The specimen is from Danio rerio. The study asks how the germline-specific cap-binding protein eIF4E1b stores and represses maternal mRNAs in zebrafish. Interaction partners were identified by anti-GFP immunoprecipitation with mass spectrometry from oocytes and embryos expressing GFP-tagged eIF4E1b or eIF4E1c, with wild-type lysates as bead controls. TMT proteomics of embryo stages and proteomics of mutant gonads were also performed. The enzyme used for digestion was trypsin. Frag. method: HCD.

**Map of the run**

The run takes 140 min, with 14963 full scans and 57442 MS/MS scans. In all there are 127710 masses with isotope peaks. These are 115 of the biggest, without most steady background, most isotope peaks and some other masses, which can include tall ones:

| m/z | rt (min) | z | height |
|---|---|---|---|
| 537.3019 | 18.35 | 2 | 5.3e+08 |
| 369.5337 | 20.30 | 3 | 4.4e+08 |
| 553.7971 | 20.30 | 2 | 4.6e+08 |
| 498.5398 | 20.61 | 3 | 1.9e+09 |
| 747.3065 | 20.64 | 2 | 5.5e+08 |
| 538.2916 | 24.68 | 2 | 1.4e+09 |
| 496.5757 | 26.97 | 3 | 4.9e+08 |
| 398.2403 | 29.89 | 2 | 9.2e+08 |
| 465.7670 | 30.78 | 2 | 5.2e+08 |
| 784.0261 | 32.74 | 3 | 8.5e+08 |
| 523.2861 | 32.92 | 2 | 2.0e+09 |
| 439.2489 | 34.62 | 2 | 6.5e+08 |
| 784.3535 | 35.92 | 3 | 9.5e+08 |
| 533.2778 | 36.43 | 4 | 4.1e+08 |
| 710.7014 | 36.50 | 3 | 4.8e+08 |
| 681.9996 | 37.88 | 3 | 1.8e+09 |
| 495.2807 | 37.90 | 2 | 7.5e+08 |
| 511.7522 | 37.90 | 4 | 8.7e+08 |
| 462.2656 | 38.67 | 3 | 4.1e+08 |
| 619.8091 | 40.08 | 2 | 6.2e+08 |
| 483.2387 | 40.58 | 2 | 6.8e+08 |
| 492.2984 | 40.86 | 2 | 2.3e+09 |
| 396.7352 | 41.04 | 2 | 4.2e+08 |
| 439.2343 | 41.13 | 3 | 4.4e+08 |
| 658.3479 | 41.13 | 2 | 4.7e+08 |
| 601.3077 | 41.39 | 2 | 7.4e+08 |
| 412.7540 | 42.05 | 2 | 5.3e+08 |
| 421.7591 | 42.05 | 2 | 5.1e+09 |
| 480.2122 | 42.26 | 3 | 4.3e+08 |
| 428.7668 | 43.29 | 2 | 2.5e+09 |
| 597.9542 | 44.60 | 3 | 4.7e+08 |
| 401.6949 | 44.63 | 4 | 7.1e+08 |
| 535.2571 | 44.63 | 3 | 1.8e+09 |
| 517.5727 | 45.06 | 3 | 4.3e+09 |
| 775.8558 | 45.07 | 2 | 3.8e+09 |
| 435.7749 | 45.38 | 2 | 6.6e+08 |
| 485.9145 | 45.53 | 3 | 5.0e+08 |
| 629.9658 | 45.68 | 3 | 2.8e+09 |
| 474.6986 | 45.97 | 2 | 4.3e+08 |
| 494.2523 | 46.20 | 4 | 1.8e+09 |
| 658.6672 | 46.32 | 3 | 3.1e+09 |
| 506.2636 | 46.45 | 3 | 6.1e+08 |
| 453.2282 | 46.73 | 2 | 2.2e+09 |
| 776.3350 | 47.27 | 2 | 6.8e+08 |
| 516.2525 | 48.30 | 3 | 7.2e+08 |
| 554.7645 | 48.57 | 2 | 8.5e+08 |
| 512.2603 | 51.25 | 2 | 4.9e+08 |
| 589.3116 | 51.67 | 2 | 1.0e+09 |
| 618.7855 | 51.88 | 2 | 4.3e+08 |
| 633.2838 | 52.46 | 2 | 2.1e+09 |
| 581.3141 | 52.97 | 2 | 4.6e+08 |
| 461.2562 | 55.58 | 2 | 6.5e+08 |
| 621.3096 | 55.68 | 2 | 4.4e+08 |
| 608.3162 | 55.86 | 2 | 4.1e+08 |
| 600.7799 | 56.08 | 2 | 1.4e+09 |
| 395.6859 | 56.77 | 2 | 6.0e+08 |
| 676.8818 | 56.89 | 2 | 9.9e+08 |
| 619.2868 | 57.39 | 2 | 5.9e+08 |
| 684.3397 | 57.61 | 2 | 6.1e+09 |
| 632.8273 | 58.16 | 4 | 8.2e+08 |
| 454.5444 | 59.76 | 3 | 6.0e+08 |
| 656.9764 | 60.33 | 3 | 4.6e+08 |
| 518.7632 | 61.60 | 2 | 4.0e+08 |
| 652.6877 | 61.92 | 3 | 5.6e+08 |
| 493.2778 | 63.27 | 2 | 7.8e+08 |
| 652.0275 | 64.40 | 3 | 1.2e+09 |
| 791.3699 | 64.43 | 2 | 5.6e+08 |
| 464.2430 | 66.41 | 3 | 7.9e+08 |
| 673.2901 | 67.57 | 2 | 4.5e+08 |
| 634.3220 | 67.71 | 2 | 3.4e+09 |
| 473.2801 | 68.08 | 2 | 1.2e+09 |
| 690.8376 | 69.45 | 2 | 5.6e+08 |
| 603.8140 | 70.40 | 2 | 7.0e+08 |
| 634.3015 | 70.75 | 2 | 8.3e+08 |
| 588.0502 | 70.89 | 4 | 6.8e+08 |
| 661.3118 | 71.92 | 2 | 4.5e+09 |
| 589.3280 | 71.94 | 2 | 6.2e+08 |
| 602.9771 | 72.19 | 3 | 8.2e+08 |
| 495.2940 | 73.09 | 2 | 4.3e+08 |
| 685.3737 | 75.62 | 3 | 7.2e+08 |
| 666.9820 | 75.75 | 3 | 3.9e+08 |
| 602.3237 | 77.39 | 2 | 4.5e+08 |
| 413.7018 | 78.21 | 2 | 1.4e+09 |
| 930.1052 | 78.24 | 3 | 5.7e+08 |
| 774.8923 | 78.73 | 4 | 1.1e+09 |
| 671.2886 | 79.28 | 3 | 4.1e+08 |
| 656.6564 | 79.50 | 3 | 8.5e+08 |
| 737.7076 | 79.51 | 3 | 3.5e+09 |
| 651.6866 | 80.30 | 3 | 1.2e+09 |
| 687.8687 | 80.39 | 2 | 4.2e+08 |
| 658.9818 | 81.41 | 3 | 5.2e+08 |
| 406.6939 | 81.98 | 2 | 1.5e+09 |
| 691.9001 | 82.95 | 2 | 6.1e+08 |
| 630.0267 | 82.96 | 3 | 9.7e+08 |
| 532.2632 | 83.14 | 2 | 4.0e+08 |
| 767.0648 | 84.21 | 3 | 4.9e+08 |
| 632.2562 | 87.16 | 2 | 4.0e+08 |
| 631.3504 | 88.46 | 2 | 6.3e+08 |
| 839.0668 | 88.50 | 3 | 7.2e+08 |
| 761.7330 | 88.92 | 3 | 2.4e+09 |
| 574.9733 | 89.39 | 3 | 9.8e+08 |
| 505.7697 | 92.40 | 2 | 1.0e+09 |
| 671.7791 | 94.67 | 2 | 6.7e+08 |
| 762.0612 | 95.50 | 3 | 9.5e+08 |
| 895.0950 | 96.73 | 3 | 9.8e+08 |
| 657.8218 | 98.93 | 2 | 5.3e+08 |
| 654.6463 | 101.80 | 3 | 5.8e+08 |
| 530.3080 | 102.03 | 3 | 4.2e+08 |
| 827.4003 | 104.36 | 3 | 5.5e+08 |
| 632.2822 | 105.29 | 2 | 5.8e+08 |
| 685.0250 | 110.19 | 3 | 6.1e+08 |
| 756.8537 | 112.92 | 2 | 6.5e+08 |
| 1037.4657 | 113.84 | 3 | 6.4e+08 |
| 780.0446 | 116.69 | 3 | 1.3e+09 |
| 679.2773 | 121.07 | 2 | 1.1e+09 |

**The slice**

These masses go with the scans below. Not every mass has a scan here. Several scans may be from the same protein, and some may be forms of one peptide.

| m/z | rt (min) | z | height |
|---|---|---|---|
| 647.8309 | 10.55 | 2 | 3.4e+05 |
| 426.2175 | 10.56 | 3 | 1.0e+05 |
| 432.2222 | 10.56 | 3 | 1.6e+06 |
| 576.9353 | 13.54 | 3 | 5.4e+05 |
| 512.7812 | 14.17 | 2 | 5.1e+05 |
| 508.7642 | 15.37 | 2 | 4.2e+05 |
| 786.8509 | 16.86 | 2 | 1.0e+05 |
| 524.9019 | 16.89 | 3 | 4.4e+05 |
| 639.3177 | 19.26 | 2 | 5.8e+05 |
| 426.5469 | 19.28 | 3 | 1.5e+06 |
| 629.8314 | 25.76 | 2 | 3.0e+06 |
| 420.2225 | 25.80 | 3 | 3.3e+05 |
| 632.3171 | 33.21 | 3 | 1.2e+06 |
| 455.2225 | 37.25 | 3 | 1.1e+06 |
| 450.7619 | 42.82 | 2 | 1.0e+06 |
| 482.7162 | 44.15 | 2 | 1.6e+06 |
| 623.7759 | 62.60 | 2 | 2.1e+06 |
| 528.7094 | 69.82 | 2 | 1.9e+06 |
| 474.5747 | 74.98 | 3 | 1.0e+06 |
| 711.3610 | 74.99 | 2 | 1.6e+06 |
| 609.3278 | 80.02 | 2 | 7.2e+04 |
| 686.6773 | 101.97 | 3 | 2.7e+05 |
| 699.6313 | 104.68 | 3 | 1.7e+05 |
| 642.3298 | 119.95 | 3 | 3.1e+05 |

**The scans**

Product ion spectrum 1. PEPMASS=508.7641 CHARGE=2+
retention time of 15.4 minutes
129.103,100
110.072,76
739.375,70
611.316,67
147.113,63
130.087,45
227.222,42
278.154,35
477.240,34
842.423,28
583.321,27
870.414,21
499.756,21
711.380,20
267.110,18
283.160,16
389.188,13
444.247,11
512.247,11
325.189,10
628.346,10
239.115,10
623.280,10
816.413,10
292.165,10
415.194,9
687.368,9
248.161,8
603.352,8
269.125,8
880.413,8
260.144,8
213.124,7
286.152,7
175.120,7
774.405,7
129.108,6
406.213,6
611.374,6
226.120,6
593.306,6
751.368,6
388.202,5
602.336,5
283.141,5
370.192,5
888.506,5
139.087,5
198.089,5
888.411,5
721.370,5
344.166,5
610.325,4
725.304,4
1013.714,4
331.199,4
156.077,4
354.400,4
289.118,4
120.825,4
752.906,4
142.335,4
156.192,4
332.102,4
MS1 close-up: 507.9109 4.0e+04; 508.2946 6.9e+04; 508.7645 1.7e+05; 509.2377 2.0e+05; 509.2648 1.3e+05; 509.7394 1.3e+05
Fragment ions:
  147.113 y1 +K
  278.154 y2 +M
  406.213 y3 +Q
  602.336 y5 +PV
  444.247 y7++ +RE
  286.152 b2 +ER
  415.194 b3 +E
  512.247 b4 +P
  611.316 b5 +V
  739.375 b6 +Q
  370.192 b6++
  870.414 b7 +M
  129.103 y1-H2O
  130.087 y1-NH3
  260.144 y2-H2O
  388.202 y3-H2O
  389.188 y3-NH3
  269.125 b2-NH3
  593.306 b5-H2O
  721.370 b6-H2O
  583.321 a5
  711.380 a6
  842.423 a7
  499.756 p-H2O++
  325.189 int. PVQ
Candidate sequences:
  EREPVQMK [99%]
Protein: Transcriptional repressor NF-X1 (nfx1, A0A1D5NSC5)

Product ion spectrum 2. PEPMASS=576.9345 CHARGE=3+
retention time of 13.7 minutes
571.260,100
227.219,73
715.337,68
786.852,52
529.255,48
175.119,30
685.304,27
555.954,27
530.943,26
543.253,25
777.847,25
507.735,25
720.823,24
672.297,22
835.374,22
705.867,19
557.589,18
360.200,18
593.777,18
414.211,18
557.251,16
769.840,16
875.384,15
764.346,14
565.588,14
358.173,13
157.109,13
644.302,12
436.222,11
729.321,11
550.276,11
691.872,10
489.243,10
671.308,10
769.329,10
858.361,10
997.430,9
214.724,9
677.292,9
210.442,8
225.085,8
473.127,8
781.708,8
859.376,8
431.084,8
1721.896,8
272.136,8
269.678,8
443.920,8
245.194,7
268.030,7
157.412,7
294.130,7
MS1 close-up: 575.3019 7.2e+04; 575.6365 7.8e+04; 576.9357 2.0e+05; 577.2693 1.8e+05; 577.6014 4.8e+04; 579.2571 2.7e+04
Fragment ions:
  175.119 y1 +R
  360.200 y3 +AN
  489.243 y4 +E
  715.337 y6 +PE
  358.173 y6++
  436.222 y7++ +R
  529.255 y9++ +GE
  593.777 y10++ +E
  786.852 y14++
  414.211 b4
  543.253 b5 +E
  672.297 b6 +E
  729.321 b7 +G
  858.361 b8 +E
  507.735 b9++ +R
  685.304 b12++ +PEE
  720.823 b13++ +A
  777.847 b14++ +N
  157.109 y1-H2O
  272.136 y2-NH3
  997.430 b9-NH3
  769.329 b14-NH3++
  644.302 a6
  571.260 p-NH3+++
Candidate sequences:
  RGAEEEGERPEEANR [99%]
Protein: Transcriptional repressor NF-X1 (nfx1, A0A1D5NSC5)

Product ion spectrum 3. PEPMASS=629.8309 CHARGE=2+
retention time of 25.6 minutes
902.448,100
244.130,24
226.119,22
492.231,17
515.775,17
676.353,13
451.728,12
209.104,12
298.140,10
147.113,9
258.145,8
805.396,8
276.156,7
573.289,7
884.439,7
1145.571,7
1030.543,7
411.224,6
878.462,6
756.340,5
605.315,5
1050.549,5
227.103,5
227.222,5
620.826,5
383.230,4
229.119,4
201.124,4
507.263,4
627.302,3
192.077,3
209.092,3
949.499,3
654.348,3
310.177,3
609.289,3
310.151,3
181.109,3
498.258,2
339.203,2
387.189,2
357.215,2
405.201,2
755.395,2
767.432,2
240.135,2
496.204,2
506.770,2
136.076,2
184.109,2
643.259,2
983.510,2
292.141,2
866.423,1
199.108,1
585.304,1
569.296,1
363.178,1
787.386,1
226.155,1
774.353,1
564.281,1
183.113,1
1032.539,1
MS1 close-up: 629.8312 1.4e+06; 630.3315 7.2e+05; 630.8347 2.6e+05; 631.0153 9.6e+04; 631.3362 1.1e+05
Fragment ions:
  147.113 y1 +K
  276.156 y2 +E
  405.201 y3 +E
  492.231 y4 +S
  605.315 y5 +I
  676.353 y6 +A
  805.396 y7 +E
  902.448 y8 +P
  451.728 y8++
  1030.543 y9 +K
  515.775 y9++
  1145.571 y10 +D
  573.289 y10++
  229.119 b2 +ID
  357.215 b3 +K
  654.348 b6 +PEA
  767.432 b7 +I
  983.510 b9 +SE
  258.145 y2-H2O
  387.189 y3-H2O
  787.386 y7-H2O
  884.439 y8-H2O
  506.770 y9-H2O++
  507.263 y9-NH3++
  564.281 y10-H2O++
  339.203 b3-H2O
  201.124 a2
  620.826 p-H2O++
  199.108 int. PE-CO
  209.092 int. PE-H2O
  226.155 int. KP
  227.103 int. PE
  244.130 int. DK
  298.140 int. PEA
  411.224 int. PEAI
  498.258 int. PEAIS
  627.302 int. PEAISE
Candidate sequences:
  IDKPEAISEEK [99%]
Protein: small monomeric GTPase (sar1b, Q6PBX2)

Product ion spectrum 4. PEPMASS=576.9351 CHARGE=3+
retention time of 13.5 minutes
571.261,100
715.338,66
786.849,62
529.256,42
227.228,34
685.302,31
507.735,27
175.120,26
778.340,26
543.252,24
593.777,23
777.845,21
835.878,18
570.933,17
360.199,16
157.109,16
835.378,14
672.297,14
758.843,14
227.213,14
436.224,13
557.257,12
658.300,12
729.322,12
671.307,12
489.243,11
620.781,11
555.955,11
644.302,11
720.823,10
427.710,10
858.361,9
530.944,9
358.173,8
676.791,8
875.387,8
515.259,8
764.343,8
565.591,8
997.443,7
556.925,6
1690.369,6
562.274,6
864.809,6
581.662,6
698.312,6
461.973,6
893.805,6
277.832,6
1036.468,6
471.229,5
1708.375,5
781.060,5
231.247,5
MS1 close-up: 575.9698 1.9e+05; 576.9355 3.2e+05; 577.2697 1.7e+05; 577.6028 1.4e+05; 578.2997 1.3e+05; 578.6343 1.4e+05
The same precursor as scan 2 and at about the same time. The peaks in common include scan 2's y3, y4, y6, y6++, y7++, y9++, y10++ and y14++.
Fragment ions:
  175.120 y1 +R
  360.199 y3 +AN
  489.243 y4 +E
  715.338 y6 +PE
  358.173 y6++
  436.224 y7++ +R
  529.256 y9++ +GE
  593.777 y10++ +E
  658.300 y11++ +E
  786.849 y14++ +GAE
  543.252 b5
  672.297 b6 +E
  729.322 b7 +G
  858.361 b8 +E
  507.735 b9++ +R
  620.781 b11++ +PE
  685.302 b12++ +E
  720.823 b13++ +A
  777.845 b14++ +N
  157.109 y1-H2O
  471.229 y4-H2O
  698.312 y6-NH3
  427.710 y7-NH3++
  778.340 y14-NH3++
  997.443 b9-NH3
  676.791 b12-NH3++
  515.259 a5
  644.302 a6
  570.933 p-H2O+++
  571.261 p-NH3+++
Candidate sequences:
  RGAEEEGERPEEANR [99%]
Protein: Transcriptional repressor NF-X1 (nfx1, A0A1D5NSC5)

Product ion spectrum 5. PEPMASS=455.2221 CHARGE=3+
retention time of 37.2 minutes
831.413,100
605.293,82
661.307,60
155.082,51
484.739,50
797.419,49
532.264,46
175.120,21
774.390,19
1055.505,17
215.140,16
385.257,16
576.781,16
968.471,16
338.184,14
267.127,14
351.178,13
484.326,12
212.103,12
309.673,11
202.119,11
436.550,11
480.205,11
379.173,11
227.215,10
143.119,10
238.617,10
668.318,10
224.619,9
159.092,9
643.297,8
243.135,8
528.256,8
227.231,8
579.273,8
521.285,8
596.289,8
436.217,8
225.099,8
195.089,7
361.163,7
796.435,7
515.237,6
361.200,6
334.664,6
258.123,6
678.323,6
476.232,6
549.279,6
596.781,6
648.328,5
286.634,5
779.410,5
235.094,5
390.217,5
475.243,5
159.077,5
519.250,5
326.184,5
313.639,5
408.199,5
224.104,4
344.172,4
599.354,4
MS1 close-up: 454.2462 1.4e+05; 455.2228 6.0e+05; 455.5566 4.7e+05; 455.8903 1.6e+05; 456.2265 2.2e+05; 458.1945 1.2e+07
Fragment ions:
  175.120 y1 +R
  361.200 y2 +W
  475.243 y3 +N
  532.264 y4 +G
  661.307 y5 +E
  774.390 y6 +I
  831.413 y7 +G
  968.471 y8 +H
  484.739 y8++
  1055.505 y9 +S
  528.256 y9++
  576.781 y10++ +P
  605.293 y11++ +G
  436.217 y12+++ +P
  155.082 b2 +GP
  212.103 b3 +G
  267.127 b6++ +PSH
  344.172 y2-NH3
  643.297 y5-H2O
  519.250 y9-H2O++
  596.289 y11-H2O++
  596.781 y11-NH3++
  515.237 b6-H2O
  258.123 b6-H2O++
  286.634 b7-H2O++
  195.089 int. HG
  215.140 int. IE-CO
  225.099 int. SH
  243.135 int. IE
  379.173 int. GPSH
  159.092 immonium W
  436.550 y12+++ isotope
Candidate sequences:
  GPGPSHGIEGNWR [99%]
Protein: Transcriptional repressor NF-X1 (nfx1, A0A1D5NSC5)

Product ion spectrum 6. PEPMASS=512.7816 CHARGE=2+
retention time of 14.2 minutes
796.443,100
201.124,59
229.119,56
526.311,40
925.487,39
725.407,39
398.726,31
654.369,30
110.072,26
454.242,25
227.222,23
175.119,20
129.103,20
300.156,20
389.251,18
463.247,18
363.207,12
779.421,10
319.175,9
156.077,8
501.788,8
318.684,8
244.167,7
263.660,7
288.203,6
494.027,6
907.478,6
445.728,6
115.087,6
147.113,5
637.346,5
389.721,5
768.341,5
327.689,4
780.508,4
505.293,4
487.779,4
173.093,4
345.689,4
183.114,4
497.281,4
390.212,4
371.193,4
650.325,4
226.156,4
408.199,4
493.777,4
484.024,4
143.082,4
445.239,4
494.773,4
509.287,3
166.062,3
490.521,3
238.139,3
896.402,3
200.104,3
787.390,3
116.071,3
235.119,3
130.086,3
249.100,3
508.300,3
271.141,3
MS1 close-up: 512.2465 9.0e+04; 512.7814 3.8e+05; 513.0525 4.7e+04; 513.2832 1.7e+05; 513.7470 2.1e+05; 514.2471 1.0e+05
Fragment ions:
  175.119 y1 +R
  288.203 y2 +L
  389.251 y3 +T
  526.311 y4 +H
  263.660 y4++
  654.369 y5 +Q
  327.689 y5++
  725.407 y6 +A
  363.207 y6++
  796.443 y7 +A
  398.726 y7++
  925.487 y8 +E
  463.247 y8++
  229.119 b2 +VE
  300.156 b3 +A
  371.193 b4 +A
  508.300 y4-H2O
  509.287 y4-NH3
  637.346 y5-NH3
  318.684 y5-H2O++
  319.175 y5-NH3++
  779.421 y7-NH3
  389.721 y7-H2O++
  390.212 y7-NH3++
  907.478 y8-H2O
  454.242 y8-H2O++
  201.124 a2
  115.087 int. AA-CO
  143.082 int. AA
  200.104 int. AQ
  271.141 int. AAQ
  408.199 int. AAQH
  110.072 immonium H
Candidate sequences:
  VEAAQHTLR [99%]
Protein: Ubiquitin-like modifier-activating enzyme 5 (uba5, X1WER2)

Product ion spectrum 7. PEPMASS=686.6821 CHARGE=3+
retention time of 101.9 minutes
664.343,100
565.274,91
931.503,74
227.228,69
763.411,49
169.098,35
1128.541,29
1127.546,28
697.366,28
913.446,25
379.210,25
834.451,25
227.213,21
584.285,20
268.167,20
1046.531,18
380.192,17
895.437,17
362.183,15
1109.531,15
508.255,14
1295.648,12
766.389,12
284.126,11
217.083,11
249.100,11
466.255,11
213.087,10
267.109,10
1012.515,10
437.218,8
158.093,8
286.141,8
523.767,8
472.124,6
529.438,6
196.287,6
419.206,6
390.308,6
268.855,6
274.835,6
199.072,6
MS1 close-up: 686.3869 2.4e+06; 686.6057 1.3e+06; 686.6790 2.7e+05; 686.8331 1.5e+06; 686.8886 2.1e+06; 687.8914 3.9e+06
Fragment ions:
  379.210 y3 +FGR
  508.255 y4 +E
  565.274 y5 +G
  664.343 y6 +V
  763.411 y7 +V
  834.451 y8 +A
  931.503 y9 +P
  466.255 y9++
  1046.531 y10 +D
  523.767 y10++
  267.109 b2 +EH
  380.192 b3 +L
  437.218 b4 +G
  584.285 b5 +F
  697.366 b6 +L
  913.446 b8 +SE
  1012.515 b9 +V
  1127.546 b10 +D
  158.093 y1-NH3
  249.100 b2-H2O
  362.183 b3-H2O
  419.206 b4-H2O
  766.389 b7-H2O
  895.437 b8-H2O
  1109.531 b10-H2O
  169.098 int. PA
  199.072 int. SE-H2O
  213.087 int. DP
  217.083 int. SE
  268.167 int. PAV
  284.126 int. DPA
  286.141 int. VGE
  1128.541 b10 isotope
Candidate sequences:
  EHLGFLSEVDPAVVGEFGR [99%]
Protein: COMM domain-containing 2 (commd2, Q6DH33)

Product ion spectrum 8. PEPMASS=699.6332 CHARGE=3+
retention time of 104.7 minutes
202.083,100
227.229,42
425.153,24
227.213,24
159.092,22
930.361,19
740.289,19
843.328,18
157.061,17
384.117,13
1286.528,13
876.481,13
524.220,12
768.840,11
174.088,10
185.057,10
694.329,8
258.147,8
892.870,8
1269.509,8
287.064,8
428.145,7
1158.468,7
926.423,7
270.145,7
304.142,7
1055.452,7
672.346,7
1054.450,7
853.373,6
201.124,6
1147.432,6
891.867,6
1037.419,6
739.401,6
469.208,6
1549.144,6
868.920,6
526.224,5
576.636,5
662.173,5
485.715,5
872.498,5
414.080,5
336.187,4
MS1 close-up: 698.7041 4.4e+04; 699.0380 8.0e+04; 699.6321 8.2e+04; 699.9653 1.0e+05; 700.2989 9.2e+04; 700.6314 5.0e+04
Fragment ions:
  425.153 y3 +C[+45.9877]EK
  524.220 y4 +V
  694.329 y6 +GL
  843.328 y7 +C[+45.9877]
  930.361 y8 +S
  1158.468 y10 +DI
  1286.528 y11 +Q
  768.840 y13++ +HL
  891.867 y15++ +PC[+45.9877]
  202.083 b2 +SN
  1054.450 b9
  258.147 y2-H2O
  1269.509 y11-NH3
  185.057 b2-NH3
  1037.419 b9-NH3
  174.088 a2
  201.124 int. IS
  287.064 int. C[+45.9877]H
  384.117 int. PC[+45.9877]H
  740.289 int. PC[+45.9877]HLQD
  1055.452 b9 isotope
Candidate sequences:
  SNIPC[+45.9877]HLQDISC[+45.9877]GLVC[+45.9877]EK [90%]
Protein: Transcriptional repressor NF-X1 (nfx1, A0A1D5NSC5)

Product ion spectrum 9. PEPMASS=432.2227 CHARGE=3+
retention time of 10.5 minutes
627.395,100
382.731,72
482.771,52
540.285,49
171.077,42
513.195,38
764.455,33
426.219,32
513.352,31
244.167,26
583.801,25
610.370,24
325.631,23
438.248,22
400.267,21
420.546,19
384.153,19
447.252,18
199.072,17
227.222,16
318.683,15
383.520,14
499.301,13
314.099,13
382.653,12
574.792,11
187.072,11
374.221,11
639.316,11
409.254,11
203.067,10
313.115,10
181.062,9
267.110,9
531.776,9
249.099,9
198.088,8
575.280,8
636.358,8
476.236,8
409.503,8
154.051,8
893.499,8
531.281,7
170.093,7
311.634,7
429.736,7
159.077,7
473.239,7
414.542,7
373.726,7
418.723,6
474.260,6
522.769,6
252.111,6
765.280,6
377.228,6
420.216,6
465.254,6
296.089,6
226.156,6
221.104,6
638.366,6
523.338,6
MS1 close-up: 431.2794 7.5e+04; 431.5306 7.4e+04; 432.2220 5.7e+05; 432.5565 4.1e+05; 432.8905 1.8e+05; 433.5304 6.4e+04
Fragment ions:
  244.167 y2 +PK
  400.267 y3 +R
  513.352 y4 +I
  627.395 y5 +N
  764.455 y6 +H
  382.731 y6++
  893.499 y7 +E
  447.252 y7++
  482.771 y8++ +A
  540.285 y9++ +D
  583.801 y10++ +S
  226.156 y2-H2O
  610.370 y5-NH3
  374.221 y6-NH3++
  438.248 y7-H2O++
  474.260 y8-NH3++
  531.281 y9-H2O++
  531.776 y9-NH3++
  574.792 y10-H2O++
  198.088 b2-H2O
  199.072 b2-NH3
  313.115 b3-H2O
  314.099 b3-NH3
  384.153 b4-H2O
  513.195 b5-H2O
  325.631 b6-H2O++
  765.280 b7-NH3
  382.653 b7-H2O++
  426.219 p-H2O+++
  159.077 int. DA-CO
  187.072 int. DA
  203.067 int. SD
  249.099 int. EH-H2O
  252.111 int. HN
  267.110 int. EH
Candidate sequences:
  QSDAEHNIRPK [99%]
Protein: Ubiquitin-like modifier-activating enzyme 5 (uba5, X1WER2)

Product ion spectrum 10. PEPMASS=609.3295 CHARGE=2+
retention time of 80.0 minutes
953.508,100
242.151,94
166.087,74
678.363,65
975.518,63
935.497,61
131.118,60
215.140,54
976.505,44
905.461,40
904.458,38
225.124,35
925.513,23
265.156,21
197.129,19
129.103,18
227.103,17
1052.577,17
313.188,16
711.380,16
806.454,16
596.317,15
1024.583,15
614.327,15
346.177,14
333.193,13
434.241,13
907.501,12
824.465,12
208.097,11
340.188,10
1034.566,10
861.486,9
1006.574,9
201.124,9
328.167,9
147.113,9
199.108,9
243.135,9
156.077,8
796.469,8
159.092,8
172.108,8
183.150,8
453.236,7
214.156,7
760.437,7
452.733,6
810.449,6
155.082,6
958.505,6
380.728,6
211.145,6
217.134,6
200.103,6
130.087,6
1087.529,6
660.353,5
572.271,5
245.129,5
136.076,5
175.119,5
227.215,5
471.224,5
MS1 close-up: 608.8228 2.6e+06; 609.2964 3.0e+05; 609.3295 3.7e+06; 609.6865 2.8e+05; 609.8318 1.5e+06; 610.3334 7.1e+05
Fragment ions:
  166.087 y1 +F
  265.156 y2 +V
  760.437 y6
  861.486 y7 +T
  243.135 b2 +EL
  614.327 b5 +NTR
  711.380 b6 +P
  824.465 b7 +L
  953.508 b8 +E
  1052.577 b9 +V
  958.505 y8-NH3
  225.124 b2-H2O
  596.317 b5-H2O
  806.454 b7-H2O
  935.497 b8-H2O
  1034.566 b9-H2O
  215.140 a2
  796.469 a7
  925.513 a8
  1024.583 a9
  183.150 int. PL-CO
  211.145 int. PL
  340.188 int. PLE
Candidate sequences:
  ELNTRPLEVF [99%]
Protein: small monomeric GTPase (sar1b, Q6PBX2)

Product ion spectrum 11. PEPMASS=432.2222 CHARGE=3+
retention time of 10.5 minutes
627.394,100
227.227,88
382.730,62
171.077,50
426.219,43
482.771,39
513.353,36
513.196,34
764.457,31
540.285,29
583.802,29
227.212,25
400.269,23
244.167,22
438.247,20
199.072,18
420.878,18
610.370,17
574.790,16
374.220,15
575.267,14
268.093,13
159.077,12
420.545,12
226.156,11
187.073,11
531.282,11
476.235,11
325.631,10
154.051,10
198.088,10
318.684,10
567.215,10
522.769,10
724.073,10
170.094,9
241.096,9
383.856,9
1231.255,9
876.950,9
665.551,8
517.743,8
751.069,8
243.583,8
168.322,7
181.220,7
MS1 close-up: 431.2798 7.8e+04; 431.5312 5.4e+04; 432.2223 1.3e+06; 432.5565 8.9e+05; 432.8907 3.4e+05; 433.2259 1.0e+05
The same precursor as scan 9 and at about the same time. Shared peaks include that scan's y3, y4, y5, y6, y6++, y8++, y9++ and y10++.
Fragment ions:
  244.167 y2 +PK
  400.269 y3 +R
  513.353 y4 +I
  627.394 y5 +N
  764.457 y6 +H
  382.730 y6++
  482.771 y8++ +AE
  540.285 y9++ +D
  583.802 y10++ +S
  226.156 y2-H2O
  610.370 y5-NH3
  374.220 y6-NH3++
  438.247 y7-H2O++
  531.282 y9-H2O++
  198.088 b2-H2O
  199.072 b2-NH3
  513.196 b5-H2O
  325.631 b6-H2O++
  517.743 b9-NH3++
  426.219 p-H2O+++
  159.077 int. DA-CO
  187.073 int. DA
Candidate sequences:
  QSDAEHNIRPK [99%]
Protein: Ubiquitin-like modifier-activating enzyme 5 (uba5, X1WER2)

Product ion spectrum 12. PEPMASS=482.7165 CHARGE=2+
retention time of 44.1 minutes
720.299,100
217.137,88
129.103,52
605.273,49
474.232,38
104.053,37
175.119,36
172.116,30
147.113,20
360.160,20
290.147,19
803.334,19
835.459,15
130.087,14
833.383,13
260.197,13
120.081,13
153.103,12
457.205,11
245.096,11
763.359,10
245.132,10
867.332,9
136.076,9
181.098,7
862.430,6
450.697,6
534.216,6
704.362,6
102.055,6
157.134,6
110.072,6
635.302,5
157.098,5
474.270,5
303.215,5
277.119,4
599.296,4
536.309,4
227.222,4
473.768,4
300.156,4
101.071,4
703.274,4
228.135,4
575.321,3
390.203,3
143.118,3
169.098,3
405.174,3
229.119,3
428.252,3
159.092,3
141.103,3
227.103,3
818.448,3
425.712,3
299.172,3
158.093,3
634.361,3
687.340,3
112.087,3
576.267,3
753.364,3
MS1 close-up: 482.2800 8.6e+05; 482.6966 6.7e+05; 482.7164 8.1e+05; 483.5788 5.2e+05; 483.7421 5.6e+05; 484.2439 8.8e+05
Fragment ions:
  175.119 y1 +R
  290.147 y2 +D
  474.232 y4 +PS
  605.273 y5 +M
  720.299 y6 +D
  833.383 y7 +I
  245.132 b2 +MI
  360.160 b3 +D
  158.093 y1-NH3
  457.205 y4-NH3
  703.274 y6-NH3
  217.137 a2
  229.119 int. ID
  104.053 immonium M
  112.087 immonium R-NH3
Candidate sequences:
  MIDMPSDR [99%]
Protein: RNA-binding protein with serine-rich domain 1 (rnps1, Q6PG31)
Likely also present: KGEIFELK, 2+, precursor 482.28. Ions: y1 147.113, y2 260.197, b4 428.252, y4 536.309, b5 575.321, b6 704.362, y7 835.459

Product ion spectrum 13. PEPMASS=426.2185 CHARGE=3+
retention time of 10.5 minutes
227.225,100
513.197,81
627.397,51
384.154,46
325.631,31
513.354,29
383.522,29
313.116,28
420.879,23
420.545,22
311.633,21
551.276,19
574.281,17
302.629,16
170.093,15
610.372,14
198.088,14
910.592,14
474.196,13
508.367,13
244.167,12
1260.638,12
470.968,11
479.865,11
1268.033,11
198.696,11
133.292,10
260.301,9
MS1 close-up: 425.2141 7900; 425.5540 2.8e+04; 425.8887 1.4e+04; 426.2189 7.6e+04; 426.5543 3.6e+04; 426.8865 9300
Relative to scan 11, this peptide measures about 18.01 Da lighter. Shared peaks include scan 11's y2, y4 and y5.
Fragment ions:
  244.167 y2 +PK
  513.354 y4 +IR
  627.397 y5 +N
  513.197 b5
  325.631 b6++ +H
  610.372 y5-NH3
  198.088 b2-H2O
  313.116 b3-H2O
  384.154 b4-H2O
  420.545 p-NH3+++
  420.879 p-NH3+++ isotope
Candidate sequences:
  QSDAE[Dehydrated]HNIRPK [70%]
  QS[Dehydrated]DAEHNIRPK [10%]
  QSD[Dehydrated]AEHNIRPK [10%]
  something else [10%]
Localization is not certain.
Protein: Ubiquitin-like modifier-activating enzyme 5 (uba5, X1WER2)

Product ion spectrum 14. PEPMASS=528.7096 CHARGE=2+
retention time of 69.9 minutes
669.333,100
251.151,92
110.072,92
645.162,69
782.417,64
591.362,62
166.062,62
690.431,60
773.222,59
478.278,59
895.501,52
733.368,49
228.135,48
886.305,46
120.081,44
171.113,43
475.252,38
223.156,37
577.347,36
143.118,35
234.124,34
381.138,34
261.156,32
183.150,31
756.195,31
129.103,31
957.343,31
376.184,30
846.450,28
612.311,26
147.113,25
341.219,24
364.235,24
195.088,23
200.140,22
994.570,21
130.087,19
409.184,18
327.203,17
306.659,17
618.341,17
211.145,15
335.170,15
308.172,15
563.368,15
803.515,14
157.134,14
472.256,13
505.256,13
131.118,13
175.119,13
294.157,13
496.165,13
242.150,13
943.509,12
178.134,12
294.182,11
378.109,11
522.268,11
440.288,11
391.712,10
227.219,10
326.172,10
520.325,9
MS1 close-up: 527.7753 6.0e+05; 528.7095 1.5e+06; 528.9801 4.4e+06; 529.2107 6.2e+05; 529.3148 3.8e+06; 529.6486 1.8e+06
Fragment ions:
  175.119 y1 +R
  381.138 y3 +C[+45.9877]G
  496.165 y4 +D
  645.162 y5 +C[+45.9877]
  773.222 y6 +Q
  886.305 y7 +L
  957.343 y8 +A
  171.113 b2 +VA
  756.195 y6-NH3
  378.109 y6-H2O++
  143.118 a2
Candidate sequences:
  VALQC[+45.9877]DC[+45.9877]GR [90%]
Protein: Transcriptional repressor NF-X1 (nfx1, A0A1D5NSC5)
Likely also present: IHINLVIIGHVDGGK, 3+, precursor 528.98. Ions: y1 147.113, b2 251.151, y3 261.156, b3 364.235, y4 376.184, y5 475.252, b4 478.278, b5 591.362, y6 612.311, y7 669.333, b6 690.431, y8 782.417, b7 803.515, y9 895.501, y10 994.570

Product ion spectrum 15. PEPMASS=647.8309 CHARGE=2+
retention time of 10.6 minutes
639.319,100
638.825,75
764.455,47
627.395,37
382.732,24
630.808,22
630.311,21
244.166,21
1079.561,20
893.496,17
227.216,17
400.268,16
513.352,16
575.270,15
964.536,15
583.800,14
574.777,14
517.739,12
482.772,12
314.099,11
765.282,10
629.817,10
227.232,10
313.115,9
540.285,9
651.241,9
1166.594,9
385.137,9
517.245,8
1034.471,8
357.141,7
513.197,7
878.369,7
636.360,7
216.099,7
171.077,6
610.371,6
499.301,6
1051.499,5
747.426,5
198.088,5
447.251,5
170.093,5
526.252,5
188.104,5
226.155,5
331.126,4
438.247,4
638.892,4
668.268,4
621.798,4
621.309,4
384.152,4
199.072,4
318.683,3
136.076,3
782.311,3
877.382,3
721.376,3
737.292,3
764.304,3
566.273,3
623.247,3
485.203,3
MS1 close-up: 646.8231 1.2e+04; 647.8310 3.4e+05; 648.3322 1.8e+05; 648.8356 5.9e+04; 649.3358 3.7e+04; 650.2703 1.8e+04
The same neutral mass as scan 9, at another charge and at about the same time. Recurring here: scan 9's y5, y6, y6++, y7, y7++, y8++, y9++ and y10++.
Fragment ions:
  244.166 y2 +PK
  400.268 y3 +R
  513.352 y4 +I
  627.395 y5 +N
  764.455 y6 +H
  382.732 y6++
  893.496 y7 +E
  447.251 y7++
  964.536 y8 +A
  482.772 y8++
  1079.561 y9 +D
  540.285 y9++
  1166.594 y10 +S
  583.800 y10++
  216.099 b2 +QS
  331.126 b3 +D
  668.268 b6 +AEH
  782.311 b7 +N
  1051.499 b9 +IR
  526.252 b9++
  574.777 b10++ +P
  226.155 y2-H2O
  610.371 y5-NH3
  747.426 y6-NH3
  438.247 y7-H2O++
  198.088 b2-H2O
  199.072 b2-NH3
  313.115 b3-H2O
  314.099 b3-NH3
  384.152 b4-H2O
  385.137 b4-NH3
  513.197 b5-H2O
  651.241 b6-NH3
  764.304 b7-H2O
  765.282 b7-NH3
  877.382 b8-H2O
  878.369 b8-NH3
  1034.471 b9-NH3
  517.245 b9-H2O++
  517.739 b9-NH3++
  188.104 a2
  638.825 p-H2O++
  639.319 p-NH3++
Candidate sequences:
  QSDAEHNIRPK [99%]
Protein: Ubiquitin-like modifier-activating enzyme 5 (uba5, X1WER2)

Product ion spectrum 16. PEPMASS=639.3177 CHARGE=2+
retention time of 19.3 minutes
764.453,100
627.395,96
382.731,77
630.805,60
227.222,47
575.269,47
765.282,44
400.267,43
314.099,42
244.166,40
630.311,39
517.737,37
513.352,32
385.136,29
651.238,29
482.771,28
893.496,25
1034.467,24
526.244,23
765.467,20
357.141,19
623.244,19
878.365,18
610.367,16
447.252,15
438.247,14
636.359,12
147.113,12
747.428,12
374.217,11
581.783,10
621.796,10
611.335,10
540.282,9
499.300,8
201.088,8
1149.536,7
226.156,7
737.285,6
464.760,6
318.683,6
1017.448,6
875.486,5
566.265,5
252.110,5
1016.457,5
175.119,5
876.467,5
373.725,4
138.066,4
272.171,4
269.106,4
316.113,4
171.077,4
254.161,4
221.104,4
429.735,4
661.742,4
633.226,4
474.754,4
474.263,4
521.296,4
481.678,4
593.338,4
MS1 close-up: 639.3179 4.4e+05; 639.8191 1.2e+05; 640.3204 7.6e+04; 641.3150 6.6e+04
Against scan 11, this peptide measures about 17.02 Da lighter. Shared peaks include that scan's y2, y3, y4, y5, y6, y6++, y8++ and y9++.
Fragment ions:
  147.113 y1 +K
  244.166 y2 +P
  400.267 y3 +R
  513.352 y4 +I
  627.395 y5 +N
  764.453 y6 +H
  382.731 y6++
  893.496 y7 +E
  447.252 y7++
  482.771 y8++ +A
  540.282 y9++ +D
  314.099 b3 +[Gln->pyro-Glu]-QSD
  385.136 b4 +A
  651.238 b6 +EH
  765.282 b7 +N
  878.365 b8 +I
  1034.467 b9 +R
  517.737 b9++
  566.265 b10++ +P
  226.156 y2-H2O
  610.367 y5-NH3
  747.428 y6-NH3
  374.217 y6-NH3++
  875.486 y7-H2O
  876.467 y7-NH3
  438.247 y7-H2O++
  633.226 b6-H2O
  1016.457 b9-H2O
  1017.448 b9-NH3
  171.077 a2
  357.141 a4
  623.244 a6
  737.285 a7
  630.311 p-H2O++
  630.805 p-NH3++
  201.088 int. AE
  252.110 int. HN
  254.161 int. RP
  316.113 int. DAE
  521.296 int. HNIR
Candidate sequences:
  [Gln->pyro-Glu]-QSDAEHNIRPK [99%]
Protein: Ubiquitin-like modifier-activating enzyme 5 (uba5, X1WER2)

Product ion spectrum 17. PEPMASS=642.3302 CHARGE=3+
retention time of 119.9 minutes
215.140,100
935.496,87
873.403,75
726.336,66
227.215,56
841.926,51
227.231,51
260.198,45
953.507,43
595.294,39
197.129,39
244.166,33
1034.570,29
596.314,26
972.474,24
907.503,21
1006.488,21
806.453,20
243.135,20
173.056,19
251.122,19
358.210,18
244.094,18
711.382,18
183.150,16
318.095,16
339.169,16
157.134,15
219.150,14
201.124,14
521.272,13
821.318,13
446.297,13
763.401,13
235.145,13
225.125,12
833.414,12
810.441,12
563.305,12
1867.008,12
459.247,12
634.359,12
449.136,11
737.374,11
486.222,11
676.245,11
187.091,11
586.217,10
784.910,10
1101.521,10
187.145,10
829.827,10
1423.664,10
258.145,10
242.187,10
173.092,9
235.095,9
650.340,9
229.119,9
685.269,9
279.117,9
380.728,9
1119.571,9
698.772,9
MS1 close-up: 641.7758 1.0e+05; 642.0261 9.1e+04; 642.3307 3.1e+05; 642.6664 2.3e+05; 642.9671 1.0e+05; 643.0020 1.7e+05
Compared with scan 10, this peptide measures about 707.32 Da heavier. The peaks in common include that scan's b2, b6 and b8. Shifted by that mass: scan 10's y1 to 873.403 (y7 here), y2 to 972.474 (y8 here).
Fragment ions:
  260.198 y2 +LK
  446.297 y4 +SV
  595.294 y5 +C[+45.9877]
  726.336 y6 +M
  873.403 y7 +F
  972.474 y8 +V
  1101.521 y9 +E
  784.910 y13++
  841.926 y14++ +N
  243.135 b2 +EL
  711.382 b6
  953.507 b8 +LE
  242.187 y2-H2O
  833.414 y14-NH3++
  225.125 b2-H2O
  339.169 b3-H2O
  596.314 b5-H2O
  806.453 b7-H2O
  935.496 b8-H2O
  1034.570 b9-H2O
  215.140 a2
  201.124 int. EV-CO
  229.119 int. EV
  251.122 int. FM-CO
  279.117 int. FM
Candidate sequences:
  ELNTRPLEVFMC[+45.9877]SVLK [90%]
Protein: small monomeric GTPase (sar1b, Q6PBX2)

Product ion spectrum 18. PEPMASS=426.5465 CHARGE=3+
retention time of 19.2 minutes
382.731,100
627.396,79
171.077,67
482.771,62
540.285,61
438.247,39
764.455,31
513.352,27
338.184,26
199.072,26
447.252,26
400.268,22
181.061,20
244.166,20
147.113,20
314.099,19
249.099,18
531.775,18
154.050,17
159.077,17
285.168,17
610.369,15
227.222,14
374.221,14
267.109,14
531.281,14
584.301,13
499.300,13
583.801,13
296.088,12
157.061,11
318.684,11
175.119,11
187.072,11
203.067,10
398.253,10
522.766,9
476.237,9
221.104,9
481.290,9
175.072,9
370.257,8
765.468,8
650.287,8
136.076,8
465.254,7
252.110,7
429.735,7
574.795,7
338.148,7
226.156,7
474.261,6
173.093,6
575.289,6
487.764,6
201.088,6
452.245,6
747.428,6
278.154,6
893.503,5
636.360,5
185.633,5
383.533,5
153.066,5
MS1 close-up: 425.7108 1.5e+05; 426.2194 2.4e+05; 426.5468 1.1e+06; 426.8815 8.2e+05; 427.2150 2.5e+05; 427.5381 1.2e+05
Same neutral mass as scan 16, at another charge and at about the same time. Shared peaks include scan 16's y4, y5, y6, y6++, y7, y7++, y8++ and y9++.
Fragment ions:
  147.113 y1 +K
  244.166 y2 +P
  400.268 y3 +R
  513.352 y4 +I
  627.396 y5 +N
  764.455 y6 +H
  382.731 y6++
  893.503 y7 +E
  447.252 y7++
  482.771 y8++ +A
  540.285 y9++ +D
  583.801 y10++ +S
  199.072 b2 +[Gln->pyro-Glu]-QS
  314.099 b3 +D
  226.156 y2-H2O
  610.369 y5-NH3
  747.428 y6-NH3
  374.221 y6-NH3++
  438.247 y7-H2O++
  474.261 y8-NH3++
  531.281 y9-H2O++
  531.775 y9-NH3++
  574.795 y10-H2O++
  575.289 y10-NH3++
  181.061 b2-H2O
  296.088 b3-H2O
  171.077 a2
  159.077 int. DA-CO
  173.093 int. AE-CO
  175.072 int. SD-CO
  187.072 int. DA
  201.088 int. AE
  203.067 int. SD
  249.099 int. EH-H2O
  252.110 int. HN
  267.109 int. EH
  338.148 int. AEH
  481.290 int. NIRP
  584.301 y10++ isotope
Candidate sequences:
  [Gln->pyro-Glu]-QSDAEHNIRPK [99%]
Protein: Ubiquitin-like modifier-activating enzyme 5 (uba5, X1WER2)

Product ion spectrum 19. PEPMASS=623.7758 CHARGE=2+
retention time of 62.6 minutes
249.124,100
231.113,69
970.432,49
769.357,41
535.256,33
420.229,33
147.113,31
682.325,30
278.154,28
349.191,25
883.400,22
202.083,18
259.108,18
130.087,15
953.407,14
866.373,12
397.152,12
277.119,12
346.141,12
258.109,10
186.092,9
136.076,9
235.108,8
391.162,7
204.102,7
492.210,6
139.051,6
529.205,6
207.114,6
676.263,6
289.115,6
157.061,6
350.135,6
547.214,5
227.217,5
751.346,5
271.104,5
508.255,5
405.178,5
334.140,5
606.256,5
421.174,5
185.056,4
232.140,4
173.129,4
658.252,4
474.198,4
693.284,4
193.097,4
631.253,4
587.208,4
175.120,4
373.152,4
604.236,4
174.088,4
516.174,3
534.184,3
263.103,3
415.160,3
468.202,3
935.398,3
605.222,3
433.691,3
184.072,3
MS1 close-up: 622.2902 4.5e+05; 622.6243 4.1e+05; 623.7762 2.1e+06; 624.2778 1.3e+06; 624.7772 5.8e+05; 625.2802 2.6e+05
Fragment ions:
  147.113 y1 +K
  278.154 y2 +M
  349.191 y3 +A
  420.229 y4 +A
  535.256 y5 +D
  682.325 y6 +F
  769.357 y7 +S
  883.400 y8 +N
  970.432 y9 +S
  277.119 b2 +EF
  130.087 y1-NH3
  751.346 y7-H2O
  866.373 y8-NH3
  433.691 y8-NH3++
  953.407 y9-NH3
  259.108 b2-H2O
  346.141 b3-H2O
  547.214 b5-H2O
  249.124 a2
  174.088 int. SN-CO
  184.072 int. SN-H2O
  202.083 int. SN
  207.114 int. FS-CO
  235.108 int. FS
  258.109 int. DAA
  263.103 int. FD
  271.104 int. SNS-H2O
  289.115 int. SNS
  334.140 int. FDA
  350.135 int. SFD
  405.178 int. FDAA
  421.174 int. SFDA
Candidate sequences:
  EFSNSFDAAMK [99%]
Protein: Ubiquitin carboxyl-terminal hydrolase (uchl5, Q6NWL6)

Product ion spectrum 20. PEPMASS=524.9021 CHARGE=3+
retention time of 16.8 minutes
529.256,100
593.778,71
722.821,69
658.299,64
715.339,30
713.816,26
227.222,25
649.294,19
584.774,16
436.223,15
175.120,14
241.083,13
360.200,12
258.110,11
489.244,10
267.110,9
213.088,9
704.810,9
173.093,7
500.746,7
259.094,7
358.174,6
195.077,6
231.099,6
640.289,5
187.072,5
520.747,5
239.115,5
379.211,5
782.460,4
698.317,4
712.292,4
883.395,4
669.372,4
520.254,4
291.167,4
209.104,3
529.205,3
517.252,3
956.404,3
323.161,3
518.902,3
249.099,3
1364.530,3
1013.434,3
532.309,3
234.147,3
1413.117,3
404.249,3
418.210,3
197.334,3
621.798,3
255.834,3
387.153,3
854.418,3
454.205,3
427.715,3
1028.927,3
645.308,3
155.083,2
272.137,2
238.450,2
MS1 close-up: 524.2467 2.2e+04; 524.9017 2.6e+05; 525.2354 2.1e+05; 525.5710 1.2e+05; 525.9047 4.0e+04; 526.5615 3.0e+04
Relative to scan 2, the neutral mass is about 156.10 Da lighter. Shared peaks include that scan's y1, y3, y4, y6, y6++, y7++, y9++ and y10++. Shifted by that mass: that scan's b4 to 258.110 (b3 here), b5 to 387.153 (b4 here).
Fragment ions:
  175.120 y1 +R
  360.200 y3 +AN
  489.244 y4 +E
  715.339 y6 +PE
  358.174 y6++
  436.223 y7++ +R
  500.746 y8++ +E
  529.256 y9++ +G
  593.778 y10++ +E
  658.299 y11++ +E
  722.821 y12++ +E
  258.110 b3 +GAE
  387.153 b4 +E
  272.137 y2-NH3
  698.317 y6-NH3
  854.418 y7-NH3
  427.715 y7-NH3++
  520.254 y9-H2O++
  520.747 y9-NH3++
  584.774 y10-H2O++
  649.294 y11-H2O++
  713.816 y12-H2O++
  518.902 p-H2O+++
  187.072 int. EG
  231.099 int. EE-CO
  241.083 int. EE-H2O
  259.094 int. EE
Candidate sequences:
  GAEEEGERPEEANR [99%]
Protein: Transcriptional repressor NF-X1 (nfx1, A0A1D5NSC5)

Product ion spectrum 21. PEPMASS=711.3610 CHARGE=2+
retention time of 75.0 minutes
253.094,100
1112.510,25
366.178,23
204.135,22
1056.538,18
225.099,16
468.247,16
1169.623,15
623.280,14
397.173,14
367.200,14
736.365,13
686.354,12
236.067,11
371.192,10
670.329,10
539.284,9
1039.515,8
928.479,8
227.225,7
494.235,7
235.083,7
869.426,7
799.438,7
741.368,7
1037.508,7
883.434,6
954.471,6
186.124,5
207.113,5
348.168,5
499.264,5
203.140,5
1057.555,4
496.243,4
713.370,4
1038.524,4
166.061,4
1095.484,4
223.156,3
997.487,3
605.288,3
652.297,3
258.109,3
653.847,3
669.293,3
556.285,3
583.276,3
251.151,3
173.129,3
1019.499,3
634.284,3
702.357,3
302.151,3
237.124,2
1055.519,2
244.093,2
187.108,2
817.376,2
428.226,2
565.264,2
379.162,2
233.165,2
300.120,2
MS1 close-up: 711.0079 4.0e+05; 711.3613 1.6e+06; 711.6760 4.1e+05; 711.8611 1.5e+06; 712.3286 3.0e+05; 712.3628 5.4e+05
Fragment ions:
  204.135 y2 +GK
  367.200 y3 +Y
  468.247 y4 +T
  539.284 y5 +A
  686.354 y6 +F
  799.438 y7 +I
  928.479 y8 +E
  1056.538 y9 +Q
  1169.623 y10 +I
  653.847 y11++ +H
  253.094 b2 +DH
  366.178 b3 +I
  494.235 b4 +Q
  623.280 b5 +E
  736.365 b6 +I
  883.434 b7 +F
  954.471 b8 +A
  1055.519 b9 +T
  186.124 y2-H2O
  187.108 y2-NH3
  1038.524 y9-H2O
  1039.515 y9-NH3
  235.083 b2-H2O
  348.168 b3-H2O
  1037.508 b9-H2O
  225.099 a2
  702.357 p-H2O++
  223.156 int. HI-CO
  251.151 int. HI
  258.109 int. QE
  371.192 int. IQE
Candidate sequences:
  DHIQEIFATYGK [99%]
Protein: RNA-binding protein with serine-rich domain 1 (rnps1, Q6PG31)

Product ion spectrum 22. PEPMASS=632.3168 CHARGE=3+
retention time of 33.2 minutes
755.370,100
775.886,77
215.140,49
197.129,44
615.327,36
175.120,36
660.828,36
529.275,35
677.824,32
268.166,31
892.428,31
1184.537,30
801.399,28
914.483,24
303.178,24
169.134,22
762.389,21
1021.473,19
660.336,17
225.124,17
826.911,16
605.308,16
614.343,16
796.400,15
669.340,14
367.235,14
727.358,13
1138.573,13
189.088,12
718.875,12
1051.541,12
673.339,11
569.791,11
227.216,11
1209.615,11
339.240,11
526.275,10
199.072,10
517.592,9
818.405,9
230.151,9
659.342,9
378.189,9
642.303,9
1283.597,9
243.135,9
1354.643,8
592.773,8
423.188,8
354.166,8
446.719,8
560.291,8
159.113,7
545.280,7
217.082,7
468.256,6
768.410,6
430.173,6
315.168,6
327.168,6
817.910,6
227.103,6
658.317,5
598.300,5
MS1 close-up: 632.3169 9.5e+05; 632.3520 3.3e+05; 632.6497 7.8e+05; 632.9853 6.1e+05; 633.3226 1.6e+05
Fragment ions:
  175.120 y1 +R
  303.178 y2 +Q
  529.275 y4 +PE
  658.317 y5 +E
  755.370 y6 +P
  378.189 y6++
  892.428 y7 +H
  446.719 y7++
  1021.473 y8 +E
  1184.537 y9 +Y
  592.773 y9++
  1283.597 y10 +V
  642.303 y10++
  1354.643 y11 +A
  677.824 y11++
  727.358 y12++ +V
  775.886 y13++ +P
  517.592 y13+++
  560.291 y14+++ +K
  217.082 b2 +DT
  199.072 b2-H2O
  327.168 b3-H2O
  189.088 a2
  169.134 int. PV-CO
  197.129 int. PV
  227.103 int. PE
  230.151 int. TK
  268.166 int. PVA
  367.235 int. PVAV
  430.173 int. YEH
  659.342 int. PVAVYE
Candidate sequences:
  DTKPVAVYEHPEPEQR [99%]
Protein: Transcriptional repressor NF-X1 (nfx1, A0A1D5NSC5)

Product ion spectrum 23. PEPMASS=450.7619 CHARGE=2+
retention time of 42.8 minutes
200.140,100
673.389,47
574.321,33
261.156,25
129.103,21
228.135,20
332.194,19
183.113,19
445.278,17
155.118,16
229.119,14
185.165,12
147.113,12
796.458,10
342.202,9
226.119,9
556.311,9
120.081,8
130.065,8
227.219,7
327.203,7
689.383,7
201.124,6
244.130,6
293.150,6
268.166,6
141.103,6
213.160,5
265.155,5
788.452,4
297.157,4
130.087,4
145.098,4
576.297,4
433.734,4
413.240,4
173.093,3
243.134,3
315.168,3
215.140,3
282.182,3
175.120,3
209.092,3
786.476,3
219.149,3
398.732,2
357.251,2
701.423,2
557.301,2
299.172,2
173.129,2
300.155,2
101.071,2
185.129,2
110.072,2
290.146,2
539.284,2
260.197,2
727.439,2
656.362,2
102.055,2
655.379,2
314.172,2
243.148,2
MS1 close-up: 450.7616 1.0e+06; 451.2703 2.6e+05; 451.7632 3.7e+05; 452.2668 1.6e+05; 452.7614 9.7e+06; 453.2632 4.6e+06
Fragment ions:
  147.113 y1 +K
  261.156 y2 +N
  332.194 y3 +A
  445.278 y4 +L
  574.321 y5 +E
  673.389 y6 +V
  786.476 y7 +L
  228.135 b2 +NL
  327.203 b3 +V
  129.103 y1-H2O
  130.087 y1-NH3
  243.148 y2-H2O
  244.130 y2-NH3
  315.168 y3-NH3
  556.311 y5-H2O
  655.379 y6-H2O
  656.362 y6-NH3
  200.140 a2
  185.129 int. LA
  185.165 int. LV-CO
  201.124 int. VE-CO
  213.160 int. LV
  215.140 int. EL-CO
  229.119 int. VE
  243.134 int. EL
  299.172 int. LAN
  314.172 int. ELA
  342.202 int. LVE
  413.240 int. VELA
  102.055 immonium E
Candidate sequences:
  NLVELANK [99%]
Protein: Transcriptional repressor NF-X1 (nfx1, A0A1D5NSC5)

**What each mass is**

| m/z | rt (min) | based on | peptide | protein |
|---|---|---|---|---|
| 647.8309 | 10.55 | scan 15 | QSDAEHNIRPK | uba5 |
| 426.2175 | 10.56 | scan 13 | QSDAE[Dehydrated]HNIRPK (site uncertain) | uba5 |
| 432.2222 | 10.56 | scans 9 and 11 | QSDAEHNIRPK | uba5 |
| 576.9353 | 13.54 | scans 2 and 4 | RGAEEEGERPEEANR | nfx1 |
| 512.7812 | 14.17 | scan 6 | VEAAQHTLR | uba5 |
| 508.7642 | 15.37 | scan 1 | EREPVQMK | nfx1 |
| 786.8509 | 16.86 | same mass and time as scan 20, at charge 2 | GAEEEGERPEEANR | nfx1 |
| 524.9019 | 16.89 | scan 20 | GAEEEGERPEEANR | nfx1 |
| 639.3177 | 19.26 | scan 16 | [Gln->pyro-Glu]-QSDAEHNIRPK | uba5 |
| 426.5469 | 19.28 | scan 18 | [Gln->pyro-Glu]-QSDAEHNIRPK | uba5 |
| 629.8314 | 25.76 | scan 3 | IDKPEAISEEK | sar1b |
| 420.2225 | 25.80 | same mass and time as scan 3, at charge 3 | IDKPEAISEEK | sar1b |
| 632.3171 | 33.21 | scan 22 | DTKPVAVYEHPEPEQR | nfx1 |
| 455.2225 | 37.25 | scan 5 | GPGPSHGIEGNWR | nfx1 |
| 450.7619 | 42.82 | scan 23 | NLVELANK | nfx1 |
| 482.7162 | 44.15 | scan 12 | MIDMPSDR | rnps1 |
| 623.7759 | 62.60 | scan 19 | EFSNSFDAAMK | uchl5 |
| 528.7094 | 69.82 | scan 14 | VALQC[+45.9877]DC[+45.9877]GR | nfx1 |
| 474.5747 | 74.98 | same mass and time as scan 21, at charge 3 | DHIQEIFATYGK | rnps1 |
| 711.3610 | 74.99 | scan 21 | DHIQEIFATYGK | rnps1 |
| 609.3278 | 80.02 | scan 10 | ELNTRPLEVF | sar1b |
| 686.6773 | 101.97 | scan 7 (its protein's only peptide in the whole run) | EHLGFLSEVDPAVVGEFGR | commd2 (rests on one peptide) |
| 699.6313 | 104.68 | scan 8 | SNIPC[+45.9877]HLQDISC[+45.9877]GLVC[+45.9877]EK | nfx1 |
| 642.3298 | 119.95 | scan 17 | ELNTRPLEVFMC[+45.9877]SVLK | sar1b |

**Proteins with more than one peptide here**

- Scans 1, 2, 4, 5, 8, 14, 20, 22 and 23: 8 peptides of Transcriptional repressor NF-X1 (nfx1, A0A1D5NSC5). These scans cover residues 189-204, 224-244, 249-263, 776-793, 851-859 and 968-975 of its 1083 residues.
- Scans 3, 10 and 17: 3 peptides of small monomeric GTPase (sar1b, Q6PBX2). These scans cover residues 136-146 and 167-182 of its 198 residues.
- Scans 6, 9, 11, 13, 15, 16 and 18: 2 peptides of Ubiquitin-like modifier-activating enzyme 5 (uba5, X1WER2). These scans cover residues 25-35 and 124-132 of its 398 residues.
- Scans 12 and 21: 2 peptides of RNA-binding protein with serine-rich domain 1 (rnps1, Q6PG31). These scans cover residues 151-162 and 165-172 of its 283 residues.